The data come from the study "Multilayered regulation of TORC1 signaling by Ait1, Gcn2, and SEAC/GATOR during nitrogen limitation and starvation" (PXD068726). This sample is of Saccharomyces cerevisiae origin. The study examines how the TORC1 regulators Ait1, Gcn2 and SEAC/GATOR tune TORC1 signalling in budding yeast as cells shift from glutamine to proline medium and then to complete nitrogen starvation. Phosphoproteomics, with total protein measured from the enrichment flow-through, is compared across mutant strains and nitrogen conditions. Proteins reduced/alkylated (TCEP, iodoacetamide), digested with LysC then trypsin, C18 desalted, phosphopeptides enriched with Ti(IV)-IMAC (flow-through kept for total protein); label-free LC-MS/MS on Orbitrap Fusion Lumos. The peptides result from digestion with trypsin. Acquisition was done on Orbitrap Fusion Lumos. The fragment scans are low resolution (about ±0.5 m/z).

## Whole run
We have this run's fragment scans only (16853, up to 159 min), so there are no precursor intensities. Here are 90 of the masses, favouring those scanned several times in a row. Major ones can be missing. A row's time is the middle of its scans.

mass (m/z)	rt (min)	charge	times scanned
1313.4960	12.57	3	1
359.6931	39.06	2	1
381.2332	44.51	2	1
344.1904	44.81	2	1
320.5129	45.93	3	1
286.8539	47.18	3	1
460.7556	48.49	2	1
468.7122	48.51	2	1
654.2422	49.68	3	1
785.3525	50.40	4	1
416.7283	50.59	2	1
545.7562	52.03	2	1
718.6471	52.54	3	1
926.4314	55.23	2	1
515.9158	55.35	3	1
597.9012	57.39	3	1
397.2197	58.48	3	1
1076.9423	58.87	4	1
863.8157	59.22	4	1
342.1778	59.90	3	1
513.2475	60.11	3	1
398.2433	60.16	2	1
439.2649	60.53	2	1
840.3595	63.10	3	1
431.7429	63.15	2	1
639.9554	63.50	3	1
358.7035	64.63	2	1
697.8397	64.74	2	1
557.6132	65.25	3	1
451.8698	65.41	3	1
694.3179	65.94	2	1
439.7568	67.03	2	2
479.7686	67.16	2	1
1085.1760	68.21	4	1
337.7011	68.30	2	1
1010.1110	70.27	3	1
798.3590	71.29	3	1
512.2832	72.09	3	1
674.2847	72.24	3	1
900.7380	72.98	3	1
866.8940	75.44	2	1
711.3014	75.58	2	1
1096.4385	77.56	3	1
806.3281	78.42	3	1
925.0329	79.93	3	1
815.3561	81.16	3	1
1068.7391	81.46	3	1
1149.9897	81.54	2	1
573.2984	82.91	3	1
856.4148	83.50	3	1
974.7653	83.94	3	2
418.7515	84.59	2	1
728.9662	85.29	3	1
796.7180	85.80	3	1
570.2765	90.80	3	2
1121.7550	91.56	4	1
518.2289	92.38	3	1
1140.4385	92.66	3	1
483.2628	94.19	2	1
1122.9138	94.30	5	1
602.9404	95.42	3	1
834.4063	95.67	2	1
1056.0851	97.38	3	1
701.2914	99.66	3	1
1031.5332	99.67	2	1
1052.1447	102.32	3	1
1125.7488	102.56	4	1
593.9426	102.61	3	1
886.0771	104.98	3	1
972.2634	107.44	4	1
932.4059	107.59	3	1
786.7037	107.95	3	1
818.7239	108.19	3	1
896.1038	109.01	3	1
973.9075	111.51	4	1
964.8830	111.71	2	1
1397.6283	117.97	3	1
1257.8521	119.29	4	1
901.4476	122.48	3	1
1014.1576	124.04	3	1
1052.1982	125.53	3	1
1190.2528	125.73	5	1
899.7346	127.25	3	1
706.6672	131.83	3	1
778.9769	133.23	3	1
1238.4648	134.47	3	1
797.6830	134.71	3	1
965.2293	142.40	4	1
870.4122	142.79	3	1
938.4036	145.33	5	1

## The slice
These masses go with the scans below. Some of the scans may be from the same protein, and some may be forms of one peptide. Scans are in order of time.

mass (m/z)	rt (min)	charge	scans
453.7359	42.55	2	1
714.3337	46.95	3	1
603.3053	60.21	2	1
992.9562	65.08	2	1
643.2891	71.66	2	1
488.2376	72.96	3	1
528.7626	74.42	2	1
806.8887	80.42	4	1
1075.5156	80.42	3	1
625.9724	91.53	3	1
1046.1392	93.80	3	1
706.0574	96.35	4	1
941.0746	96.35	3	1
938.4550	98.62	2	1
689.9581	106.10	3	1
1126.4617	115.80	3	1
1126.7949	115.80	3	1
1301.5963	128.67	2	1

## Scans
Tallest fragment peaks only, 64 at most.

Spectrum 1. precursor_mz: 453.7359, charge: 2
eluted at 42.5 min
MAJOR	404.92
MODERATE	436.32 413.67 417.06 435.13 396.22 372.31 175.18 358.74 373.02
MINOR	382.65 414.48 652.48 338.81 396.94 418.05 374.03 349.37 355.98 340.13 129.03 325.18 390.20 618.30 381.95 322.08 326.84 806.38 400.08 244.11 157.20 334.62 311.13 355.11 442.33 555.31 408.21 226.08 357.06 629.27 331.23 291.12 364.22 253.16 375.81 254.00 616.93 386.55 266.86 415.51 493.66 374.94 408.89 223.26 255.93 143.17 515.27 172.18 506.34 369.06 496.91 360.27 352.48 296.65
Candidate sequences:
#1 ADRGANFR (low, 45%)
What each peak is:
157.20,y1-H2O
175.18,y1
322.08,y2
325.18,b3-H2O
400.08,b4
436.32,y3

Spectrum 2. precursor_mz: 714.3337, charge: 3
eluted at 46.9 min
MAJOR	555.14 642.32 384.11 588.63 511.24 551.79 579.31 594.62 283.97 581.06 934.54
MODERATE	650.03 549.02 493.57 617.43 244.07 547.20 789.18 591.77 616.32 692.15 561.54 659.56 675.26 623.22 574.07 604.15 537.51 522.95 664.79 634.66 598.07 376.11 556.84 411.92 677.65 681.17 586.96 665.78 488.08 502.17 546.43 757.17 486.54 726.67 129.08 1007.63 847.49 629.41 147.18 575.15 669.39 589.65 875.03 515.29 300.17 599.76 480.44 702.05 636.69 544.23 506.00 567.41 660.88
Candidate sequences: unknown

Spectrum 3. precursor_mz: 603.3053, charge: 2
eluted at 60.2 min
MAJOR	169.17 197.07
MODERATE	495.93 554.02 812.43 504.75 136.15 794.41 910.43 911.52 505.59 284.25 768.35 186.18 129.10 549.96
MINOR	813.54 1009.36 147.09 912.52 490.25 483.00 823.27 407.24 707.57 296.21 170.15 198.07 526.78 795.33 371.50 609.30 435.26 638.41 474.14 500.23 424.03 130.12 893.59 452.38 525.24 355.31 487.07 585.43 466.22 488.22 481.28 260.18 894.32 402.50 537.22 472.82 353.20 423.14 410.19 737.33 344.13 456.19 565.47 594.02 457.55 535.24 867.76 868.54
Candidate sequences:
#1 VPVSSITS[+79.9663]HAK (medium, 75%)
#2 VPVSSIT[+79.9663]SHAK (very low, 20%)
#3 VPVSS[+79.9663]ITSHAK (very low, 5%)
Same sequence; the site is what is uncertain.
Source protein: Signal transduction protein MDG1 (MDG1, P53885)
What each peak is, assuming the first:
129.10,y1-H2O
147.09,y1
169.17,a2
197.07,b2
296.21,b3
355.31,y3 or a4
504.75,y10-H3PO4²⁺
525.24,y5-H3PO4
638.41,y6-H3PO4
812.43,y8-H3PO4
813.54,y8-H3PO4 iso1
823.27,y7
910.43,y8
1009.36,y9

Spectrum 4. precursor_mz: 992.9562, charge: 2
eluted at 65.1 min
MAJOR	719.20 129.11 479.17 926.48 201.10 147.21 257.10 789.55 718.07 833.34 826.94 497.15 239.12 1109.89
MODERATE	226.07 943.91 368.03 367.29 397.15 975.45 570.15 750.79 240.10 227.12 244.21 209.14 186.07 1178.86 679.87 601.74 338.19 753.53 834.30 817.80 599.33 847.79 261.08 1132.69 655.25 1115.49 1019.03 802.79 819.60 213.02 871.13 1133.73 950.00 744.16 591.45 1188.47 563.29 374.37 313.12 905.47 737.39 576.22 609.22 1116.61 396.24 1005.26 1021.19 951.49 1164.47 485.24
Candidate sequences:
#1 QQGVTIKNDT[+79.9663]EDDSINK (low, 55%)
#2 QQGVTIKNDTEDDS[+79.9663]INK (low, 40%)
Same sequence; the site is what is uncertain.
Source protein: ARS-binding factor 1 (ABF1, P14164)
What each peak is, assuming the first:
129.11,y1-H2O
147.21,y1
239.12,b2-H2O
257.10,b2
261.08,y2
374.37,y3
576.22,y5
679.87,y11²⁺
737.39,b7-H2O
871.13,b16-H3PO4²⁺
943.91,prec-H3PO4²⁺

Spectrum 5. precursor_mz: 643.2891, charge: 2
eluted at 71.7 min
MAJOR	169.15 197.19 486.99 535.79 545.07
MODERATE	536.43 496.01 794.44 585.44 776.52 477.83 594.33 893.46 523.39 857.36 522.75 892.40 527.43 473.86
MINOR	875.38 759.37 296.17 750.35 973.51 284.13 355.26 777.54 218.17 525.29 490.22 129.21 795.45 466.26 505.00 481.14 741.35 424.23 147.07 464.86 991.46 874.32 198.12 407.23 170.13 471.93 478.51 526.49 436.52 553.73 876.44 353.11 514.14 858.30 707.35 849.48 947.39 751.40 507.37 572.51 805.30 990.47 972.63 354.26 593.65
Candidate sequences:
#1 VPVSS[+79.9663]ITS[+79.9663]HAK (low, 55%)
#2 VPVS[+79.9663]SITS[+79.9663]HAK (very low, 25%)
#3 VPVSS[+79.9663]IT[+79.9663]SHAK (very low, 10%)
#4 VPVSSIT[+79.9663]S[+79.9663]HAK (very low, 5%)
Same sequence; the site is what is uncertain.
Source protein: Signal transduction protein MDG1 (MDG1, P53885)
What each peak is, assuming the first:
147.07,y1
169.15,a2
197.19,b2
218.17,y2
296.17,b3
355.26,y3
424.23,y4-H3PO4
496.01,y8²⁺
525.29,y5-H3PO4
536.43,y9-H2O²⁺
545.07,y10-H3PO4²⁺ or y9²⁺
593.65,y10²⁺
805.30,y7-H3PO4
892.40,y8-H3PO4
990.47,y8
991.46,y9-H3PO4

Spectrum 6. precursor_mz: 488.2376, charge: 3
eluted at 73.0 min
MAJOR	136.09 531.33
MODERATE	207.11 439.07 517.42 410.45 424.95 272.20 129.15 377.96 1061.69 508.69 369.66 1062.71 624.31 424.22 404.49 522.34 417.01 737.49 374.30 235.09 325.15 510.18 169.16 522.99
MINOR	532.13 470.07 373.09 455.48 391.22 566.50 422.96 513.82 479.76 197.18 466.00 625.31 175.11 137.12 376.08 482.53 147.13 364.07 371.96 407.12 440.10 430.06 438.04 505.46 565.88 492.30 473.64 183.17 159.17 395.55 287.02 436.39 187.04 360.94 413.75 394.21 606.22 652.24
Candidate sequences:
#1 YAPS[+79.9663]VQLNHTPR (high, 99%)
Source protein: Histone deacetylase RPD3 (RPD3, P32561)
What each peak is:
136.09,imm(Y)
175.11,y1
207.11,a2
235.09,b2
272.20,y2
369.66,y6²⁺
373.09,y3
492.30,y4-H2O
510.18,y4
517.42,y9-H3PO4²⁺
566.50,y9²⁺
624.31,y5
737.49,y6

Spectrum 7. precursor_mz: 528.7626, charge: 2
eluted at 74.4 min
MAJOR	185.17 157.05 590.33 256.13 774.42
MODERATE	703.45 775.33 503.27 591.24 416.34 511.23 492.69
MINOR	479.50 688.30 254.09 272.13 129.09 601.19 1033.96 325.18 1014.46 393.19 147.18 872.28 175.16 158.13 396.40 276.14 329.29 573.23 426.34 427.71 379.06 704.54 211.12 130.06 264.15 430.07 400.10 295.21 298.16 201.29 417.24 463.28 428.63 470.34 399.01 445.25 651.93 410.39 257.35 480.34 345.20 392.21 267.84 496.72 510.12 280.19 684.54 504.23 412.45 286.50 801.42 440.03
Candidate sequences:
#1 ALALSSAS[+79.9663]TR (medium, 75%)
#2 ALALSS[+79.9663]ASTR (very low, 10%)
#3 ALALSSAST[+79.9663]R (very low, 10%)
Same sequence; the site is what is uncertain.
Source protein: Histone-lysine N-methyltransferase, H3 lysine-36 specific (SET2, P46995)
What each peak is, assuming the first:
157.05,a2
175.16,y1
185.17,b2
256.13,b3
276.14,y2
345.20,y3-H3PO4
392.21,y7-H2O²⁺
503.27,y5-H3PO4
504.23,y5-H3PO4 iso1
590.33,y6-H3PO4
591.24,y6-H3PO4 iso1
601.19,y5
688.30,y6
703.45,y7-H3PO4
704.54,y7-H3PO4 iso1
774.42,y8-H3PO4
775.33,y8-H3PO4 iso1
801.42,y7
872.28,y8

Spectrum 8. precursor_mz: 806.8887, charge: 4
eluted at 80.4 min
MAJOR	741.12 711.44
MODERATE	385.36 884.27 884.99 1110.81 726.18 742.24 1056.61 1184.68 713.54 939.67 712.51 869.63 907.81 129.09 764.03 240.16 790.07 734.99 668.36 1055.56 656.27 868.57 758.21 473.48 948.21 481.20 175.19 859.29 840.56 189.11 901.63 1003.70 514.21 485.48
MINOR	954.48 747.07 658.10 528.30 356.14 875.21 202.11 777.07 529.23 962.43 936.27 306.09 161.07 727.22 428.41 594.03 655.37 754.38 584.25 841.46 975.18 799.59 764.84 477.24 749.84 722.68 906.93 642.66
Candidate sequences:
#1 TSNSDGSSTS[+79.9663]PVEKPITGDVETNEPTKPIR at M+1 (low, 55%)
#2 TSNSDGS[+79.9663]STSPVEKPITGDVETNEPTKPIR at M+1 (very low, 15%)
#3 TSNSDGSS[+79.9663]TSPVEKPITGDVETNEPTKPIR at M+1 (very low, 15%)
#4 TSNSDGSST[+79.9663]SPVEKPITGDVETNEPTKPIR at M+1 (very low, 5%)
Same sequence; the site is what is uncertain.
Source protein: Arginine metabolism regulation protein I (ARG80, P07249)
What each peak is, assuming the first:
161.07,a2
175.19,y1
189.11,b2
385.36,y3
711.44,y6
712.51,y6 iso1
741.12,y20³⁺
840.56,y7
859.29,y23³⁺
884.27,y16²⁺
884.99,b17²⁺
948.21,y17²⁺
954.48,y8
1055.56,y9
1110.81,y20²⁺
1184.68,y10

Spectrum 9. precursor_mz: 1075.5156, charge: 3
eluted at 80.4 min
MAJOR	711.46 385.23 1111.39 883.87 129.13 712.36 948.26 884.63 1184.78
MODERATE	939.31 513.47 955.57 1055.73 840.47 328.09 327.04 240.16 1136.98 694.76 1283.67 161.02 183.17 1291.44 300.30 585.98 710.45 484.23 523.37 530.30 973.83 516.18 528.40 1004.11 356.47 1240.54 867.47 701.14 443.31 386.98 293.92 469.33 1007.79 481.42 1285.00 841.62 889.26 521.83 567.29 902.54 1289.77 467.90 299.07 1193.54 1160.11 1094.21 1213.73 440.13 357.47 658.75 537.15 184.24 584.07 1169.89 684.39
Candidate sequences:
#1 TSNSDGSSTS[+79.9663]PVEKPITGDVETNEPTKPIR at M+1 (very low, 30%)
#2 TS[+79.9663]NSDGSSTSPVEKPITGDVETNEPTKPIR at M+1 (very low, 20%)
#3 TSNS[+79.9663]DGSSTSPVEKPITGDVETNEPTKPIR at M+1 (very low, 20%)
#4 T[+79.9663]SNSDGSSTSPVEKPITGDVETNEPTKPIR at M+1 (very low, 10%)
Same sequence; the site is what is uncertain.
Source protein: Arginine metabolism regulation protein I (ARG80, P07249), if the peptide is right
What each peak is, assuming the first:
161.02,a2
356.47,y6²⁺
385.23,y3
513.47,y4
528.40,y9²⁺
711.46,y6
840.47,y7
841.62,y7 iso1
883.87,y16²⁺
948.26,y17²⁺
1055.73,y9
1184.78,y10
1283.67,y11

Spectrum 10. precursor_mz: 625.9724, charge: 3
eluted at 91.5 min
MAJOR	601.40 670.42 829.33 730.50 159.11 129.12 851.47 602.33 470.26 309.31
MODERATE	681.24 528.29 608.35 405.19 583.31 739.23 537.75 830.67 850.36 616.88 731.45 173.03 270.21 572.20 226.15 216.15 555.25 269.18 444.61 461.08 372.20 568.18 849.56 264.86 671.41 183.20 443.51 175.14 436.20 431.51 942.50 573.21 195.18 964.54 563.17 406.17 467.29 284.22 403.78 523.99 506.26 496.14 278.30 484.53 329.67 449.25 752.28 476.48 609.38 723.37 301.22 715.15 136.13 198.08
Candidate sequences:
#1 NTQSPQT[+79.9663]PLVEPVTER (medium, 75%)
#2 NTQS[+79.9663]PQTPLVEPVTER (very low, 20%)
Same sequence; the site is what is uncertain.
Source protein: Pre-mRNA-splicing factor SNU114 (SNU114, P36048)
What each peak is, assuming the first:
175.14,y1
198.08,b2-H2O
216.15,b2
301.22,y5²⁺
405.19,y3
528.29,b5
601.40,y5
723.37,y12²⁺
730.50,y6
731.45,y6 iso1
829.33,y7
851.47,b15²⁺
942.50,y8

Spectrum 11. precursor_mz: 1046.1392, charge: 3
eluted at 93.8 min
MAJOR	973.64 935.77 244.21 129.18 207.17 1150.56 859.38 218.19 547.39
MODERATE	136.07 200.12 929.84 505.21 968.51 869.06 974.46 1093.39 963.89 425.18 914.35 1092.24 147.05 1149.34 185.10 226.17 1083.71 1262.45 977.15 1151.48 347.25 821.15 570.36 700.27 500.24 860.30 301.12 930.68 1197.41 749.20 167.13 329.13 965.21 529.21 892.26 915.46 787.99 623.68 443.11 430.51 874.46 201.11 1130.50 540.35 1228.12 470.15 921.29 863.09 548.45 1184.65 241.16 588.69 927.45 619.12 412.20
Candidate sequences:
#1 YAPSVQLNHT[+79.9663]PRDAEDLGDVEEDSAEAK (medium, 80%)
#2 YAPS[+79.9663]VQLNHTPRDAEDLGDVEEDSAEAK (very low, 10%)
Same sequence; the site is what is uncertain.
Source protein: Histone deacetylase RPD3 (RPD3, P32561)
What each peak is, assuming the first:
136.07,imm(Y)
147.05,y1
200.12,y2-H2O
207.17,a2
218.19,y2
329.13,y3-H2O
347.25,y3
500.24,b5-H2O
505.21,y5
547.39,b10-H3PO4²⁺
749.20,y7
935.77,y25³⁺ or y26-H3PO4³⁺
973.64,y18²⁺
977.15,y9
1092.24,y10
1093.39,b10-H3PO4
1130.50,b20²⁺
1149.34,y11
1262.45,y12

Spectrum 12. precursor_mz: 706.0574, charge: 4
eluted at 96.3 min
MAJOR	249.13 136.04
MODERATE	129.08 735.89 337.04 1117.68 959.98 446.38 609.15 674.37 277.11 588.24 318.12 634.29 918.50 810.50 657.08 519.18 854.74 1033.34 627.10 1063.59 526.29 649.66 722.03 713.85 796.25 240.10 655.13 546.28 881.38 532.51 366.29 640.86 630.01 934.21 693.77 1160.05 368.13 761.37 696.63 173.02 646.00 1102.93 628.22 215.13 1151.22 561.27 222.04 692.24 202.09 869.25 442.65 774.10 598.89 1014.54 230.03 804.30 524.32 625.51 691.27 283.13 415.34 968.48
Candidate sequences:
#1 LYELS[+79.9663]AEDLEKEEEEEDEDKGGGK (high, 98%)
Source protein: Signal transduction protein MDG1 (MDG1, P53885)
What each peak is:
129.08,y1-H2O
136.04,imm(Y)
249.13,a2
277.11,b2
318.12,y4
446.38,y5
519.18,b4
561.27,y6
588.24,b5-H3PO4
735.89,y20-H3PO4³⁺
854.74,y15²⁺ or b21³⁺
934.21,y9
959.98,b16-H3PO4²⁺
968.48,y17²⁺
1033.34,y18²⁺
1063.59,y10
1102.93,y20-H3PO4²⁺

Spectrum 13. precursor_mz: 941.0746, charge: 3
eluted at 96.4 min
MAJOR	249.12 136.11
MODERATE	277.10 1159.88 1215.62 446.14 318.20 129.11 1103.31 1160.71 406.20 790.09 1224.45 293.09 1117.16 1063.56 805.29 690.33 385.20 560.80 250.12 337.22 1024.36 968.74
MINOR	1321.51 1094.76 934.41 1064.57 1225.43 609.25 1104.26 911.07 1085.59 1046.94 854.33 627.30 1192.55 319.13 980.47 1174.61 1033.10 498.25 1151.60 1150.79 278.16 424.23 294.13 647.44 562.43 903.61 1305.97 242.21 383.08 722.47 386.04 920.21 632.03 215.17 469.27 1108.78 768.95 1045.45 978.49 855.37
Same neutral mass as scan 12, in a different charge state and at about the same time. The peaks in common include scan 12's b2, y4, y5, y9, y10, y17²⁺ and y18²⁺.
Candidate sequences:
#1 LYELS[+79.9663]AEDLEKEEEEEDEDKGGGK (high, 99%)
Source protein: Signal transduction protein MDG1 (MDG1, P53885)
What each peak is:
129.11,y1-H2O
136.11,imm(Y)
249.12,a2
277.10,b2
318.20,y4
406.20,b3
446.14,y5
690.33,y7
790.09,y14²⁺
805.29,y8
854.33,y15²⁺
903.61,y23³⁺
911.07,y16²⁺
934.41,y9
968.74,y17²⁺
1033.10,y18²⁺
1045.45,y10-H2O
1063.56,y10
1064.57,y10 iso1
1159.88,y21-H3PO4²⁺
1192.55,y11
1321.51,y12

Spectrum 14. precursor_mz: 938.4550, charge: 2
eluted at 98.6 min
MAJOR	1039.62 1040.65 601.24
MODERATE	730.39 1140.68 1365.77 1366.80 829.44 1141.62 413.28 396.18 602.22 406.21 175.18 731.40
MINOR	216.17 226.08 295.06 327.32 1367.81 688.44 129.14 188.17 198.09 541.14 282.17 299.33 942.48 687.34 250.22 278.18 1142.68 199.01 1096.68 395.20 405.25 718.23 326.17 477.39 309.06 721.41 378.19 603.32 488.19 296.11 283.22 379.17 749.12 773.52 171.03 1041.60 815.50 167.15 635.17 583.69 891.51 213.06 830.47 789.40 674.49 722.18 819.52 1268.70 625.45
Candidate sequences:
#1 NTQS[+79.9663]PQTPLVEPVTER (fairly high, 95%)
Source protein: Pre-mRNA-splicing factor SNU114 (SNU114, P36048)
What each peak is:
175.18,y1
188.17,a2
198.09,b2-H2O
216.17,b2
326.17,b3-H2O
405.25,y3
413.28,b4-H3PO4
601.24,y5
602.22,y5 iso1
635.17,y11²⁺
674.49,y12-H2O²⁺
718.23,b6-H2O
730.39,y6
731.40,y6 iso1
819.52,b7-H2O
829.44,y7
830.47,y7 iso1
942.48,y8
1039.62,y9
1040.65,y9 iso1
1140.68,y10
1141.62,y10 iso1
1268.70,y11
1365.77,y12
1366.80,y12 iso1

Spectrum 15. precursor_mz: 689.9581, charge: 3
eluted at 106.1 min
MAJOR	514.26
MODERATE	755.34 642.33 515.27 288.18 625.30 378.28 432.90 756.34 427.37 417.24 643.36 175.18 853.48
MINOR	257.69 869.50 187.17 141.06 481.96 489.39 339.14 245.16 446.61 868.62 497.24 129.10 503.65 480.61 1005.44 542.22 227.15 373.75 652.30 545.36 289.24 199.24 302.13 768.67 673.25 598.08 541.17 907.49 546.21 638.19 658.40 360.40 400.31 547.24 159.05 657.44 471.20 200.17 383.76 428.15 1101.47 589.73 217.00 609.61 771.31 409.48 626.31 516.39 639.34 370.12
Candidate sequences:
#1 ADDEEDLS[+79.9663]DENIQPELR (high, 99%)
Source protein: ARS-binding factor 1 (ABF1, P14164)
What each peak is:
159.05,a2
175.18,y1
187.17,b2
257.69,y4²⁺
288.18,y2
302.13,b3
378.28,y6²⁺
417.24,y3
497.24,y4-NH3
514.26,y4
515.27,y4 iso1
542.22,b5-H2O
625.30,y5-NH3
626.31,y5-NH3 iso1
642.33,y5
643.36,y5 iso1
755.34,y6
756.34,y6 iso1
869.50,y7
1101.47,b10-H3PO4

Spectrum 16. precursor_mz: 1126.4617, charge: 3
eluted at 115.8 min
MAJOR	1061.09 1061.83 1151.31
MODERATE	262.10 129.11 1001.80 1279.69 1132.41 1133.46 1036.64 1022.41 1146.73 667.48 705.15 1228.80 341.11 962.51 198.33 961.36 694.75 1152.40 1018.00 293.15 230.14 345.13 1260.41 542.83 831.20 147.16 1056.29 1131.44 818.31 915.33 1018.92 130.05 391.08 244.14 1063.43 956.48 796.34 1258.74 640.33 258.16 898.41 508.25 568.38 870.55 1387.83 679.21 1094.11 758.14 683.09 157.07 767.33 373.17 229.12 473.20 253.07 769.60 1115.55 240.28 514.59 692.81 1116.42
Candidate sequences:
#1 TQS[+79.9663]SESRLY[+79.9663]ELSAEDLEKEEEEEDEDK (very low, 20%)
#2 TQSS[+79.9663]ESRLY[+79.9663]ELSAEDLEKEEEEEDEDK (very low, 15%)
#3 TQS[+79.9663]S[+79.9663]ESRLYELSAEDLEKEEEEEDEDK (very low, 10%)
#4 TQSSES[+79.9663]RLY[+79.9663]ELSAEDLEKEEEEEDEDK (very low, 10%)
Same sequence; the site is what is uncertain.
Source protein: Signal transduction protein MDG1 (MDG1, P53885), if the peptide is right
What each peak is, assuming the first:
129.11,y1-H2O
147.16,y1
230.14,b2
244.14,y2-H2O
262.10,y2
373.17,y3-H2O
391.08,y3
640.33,y10²⁺
758.14,b13-H3PO4²⁺
915.33,b22³⁺
962.51,y16²⁺
1022.41,y8
1094.11,prec-H3PO4³⁺
1151.31,y9
1152.40,y9 iso1
1258.74,b21-H3PO4²⁺
1279.69,y10
1387.83,b23-H3PO4²⁺

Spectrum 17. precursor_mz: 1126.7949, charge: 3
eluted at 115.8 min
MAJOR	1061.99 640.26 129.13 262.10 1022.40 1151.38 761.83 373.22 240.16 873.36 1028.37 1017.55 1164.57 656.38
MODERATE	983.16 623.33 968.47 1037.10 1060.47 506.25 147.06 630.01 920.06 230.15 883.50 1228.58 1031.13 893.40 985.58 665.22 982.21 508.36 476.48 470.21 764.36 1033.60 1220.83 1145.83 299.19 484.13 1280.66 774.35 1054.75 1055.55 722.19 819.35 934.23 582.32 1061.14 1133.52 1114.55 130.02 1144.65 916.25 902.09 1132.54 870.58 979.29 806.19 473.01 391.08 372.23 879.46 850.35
Candidate sequences:
#1 TQS[+79.9663]SESRLYELS[+79.9663]AEDLEKEEEEEDEDK at M+1 (very low, 35%)
#2 TQSS[+79.9663]ESRLYELS[+79.9663]AEDLEKEEEEEDEDK at M+1 (very low, 15%)
#3 TQSSES[+79.9663]RLYELS[+79.9663]AEDLEKEEEEEDEDK at M+1 (very low, 15%)
#4 TQS[+79.9663]S[+79.9663]ESRLYELSAEDLEKEEEEEDEDK at M+1 (very low, 5%)
Same sequence; the site is what is uncertain.
Source protein: Signal transduction protein MDG1 (MDG1, P53885), if the peptide is right
What each peak is, assuming the first:
129.13,y1-H2O
147.06,y1
230.15,b2
262.10,y2
391.08,y3
484.13,b4
506.25,y4
582.32,b10-H3PO4²⁺
764.36,y6
883.50,y14²⁺
893.40,y7
985.58,b16²⁺
1022.40,y8
1132.54,b9
1151.38,y9

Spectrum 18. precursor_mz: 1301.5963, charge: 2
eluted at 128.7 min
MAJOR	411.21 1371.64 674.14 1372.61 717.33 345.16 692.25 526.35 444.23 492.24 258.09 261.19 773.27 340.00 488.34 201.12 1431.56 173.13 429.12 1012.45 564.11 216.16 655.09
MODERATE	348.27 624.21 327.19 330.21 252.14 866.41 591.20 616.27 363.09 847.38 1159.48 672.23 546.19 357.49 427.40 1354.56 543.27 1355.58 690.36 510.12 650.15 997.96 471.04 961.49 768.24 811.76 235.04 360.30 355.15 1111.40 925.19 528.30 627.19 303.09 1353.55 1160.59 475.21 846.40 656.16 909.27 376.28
Candidate sequences:
#1 SIFSQEVVELPDS[+79.9663]EDETQQVNK at M+1 (fairly high, 95%)
Source protein: Signal transduction protein MDG1 (MDG1, P53885)
What each peak is:
173.13,a2
201.12,b2
261.19,y2
330.21,b3-H2O
348.27,b3
360.30,y3
488.34,y4
616.27,y5
692.25,b6
717.33,y6
846.40,y7
961.49,y8
1159.48,y10-H3PO4
1160.59,y10-H3PO4 iso1
1371.64,y12-H3PO4
1372.61,y11

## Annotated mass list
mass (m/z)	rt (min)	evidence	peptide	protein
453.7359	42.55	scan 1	ADRGANFR (only a guess)	-
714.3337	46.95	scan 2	not assigned	-
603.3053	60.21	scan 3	VPVSSITS[+79.9663]HAK (site uncertain)	MDG1
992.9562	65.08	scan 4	QQGVTIKNDT[+79.9663]EDDSINK (site uncertain)	ABF1
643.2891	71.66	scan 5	VPVSS[+79.9663]ITS[+79.9663]HAK (site uncertain)	MDG1
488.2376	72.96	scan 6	YAPS[+79.9663]VQLNHTPR	RPD3
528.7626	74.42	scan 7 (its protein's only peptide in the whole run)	ALALSSAS[+79.9663]TR (site uncertain)	SET2 (rests on one peptide)
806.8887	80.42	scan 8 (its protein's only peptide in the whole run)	TSNSDGSSTS[+79.9663]PVEKPITGDVETNEPTKPIR at M+1 (site uncertain)	ARG80 (rests on one peptide)
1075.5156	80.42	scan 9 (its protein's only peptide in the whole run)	TSNSDGSSTS[+79.9663]PVEKPITGDVETNEPTKPIR at M+1 (only a guess)	ARG80, if the peptide is right (rests on one peptide)
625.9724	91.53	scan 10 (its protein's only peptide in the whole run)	NTQSPQT[+79.9663]PLVEPVTER (site uncertain)	SNU114 (rests on one peptide)
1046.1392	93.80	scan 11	YAPSVQLNHT[+79.9663]PRDAEDLGDVEEDSAEAK (site uncertain)	RPD3
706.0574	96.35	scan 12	LYELS[+79.9663]AEDLEKEEEEEDEDKGGGK	MDG1
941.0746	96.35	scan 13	LYELS[+79.9663]AEDLEKEEEEEDEDKGGGK	MDG1
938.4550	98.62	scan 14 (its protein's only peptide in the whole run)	NTQS[+79.9663]PQTPLVEPVTER	SNU114 (rests on one peptide)
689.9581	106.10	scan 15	ADDEEDLS[+79.9663]DENIQPELR	ABF1
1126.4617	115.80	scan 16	TQS[+79.9663]SESRLY[+79.9663]ELSAEDLEKEEEEEDEDK (only a guess)	MDG1, if the peptide is right
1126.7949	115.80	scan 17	TQS[+79.9663]SESRLYELS[+79.9663]AEDLEKEEEEEDEDK at M+1 (only a guess)	MDG1, if the peptide is right
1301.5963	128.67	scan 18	SIFSQEVVELPDS[+79.9663]EDETQQVNK at M+1	MDG1

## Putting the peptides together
- Scans 3, 5, 12, 13 and 18: 3 peptides of Signal transduction protein MDG1 (MDG1, P53885). These scans cover residues 148-169, 229-252 and 284-294 of its 366 residues. Scans 16 and 17 may belong here too.
- Scans 4 and 15: 2 peptides of ARS-binding factor 1 (ABF1, P14164). These scans cover residues 180-196 and 713-729 of its 731 residues.
- Scans 6 and 11: 2 peptides of Histone deacetylase RPD3 (RPD3, P32561). These scans cover residues 385-412 of its 433 residues.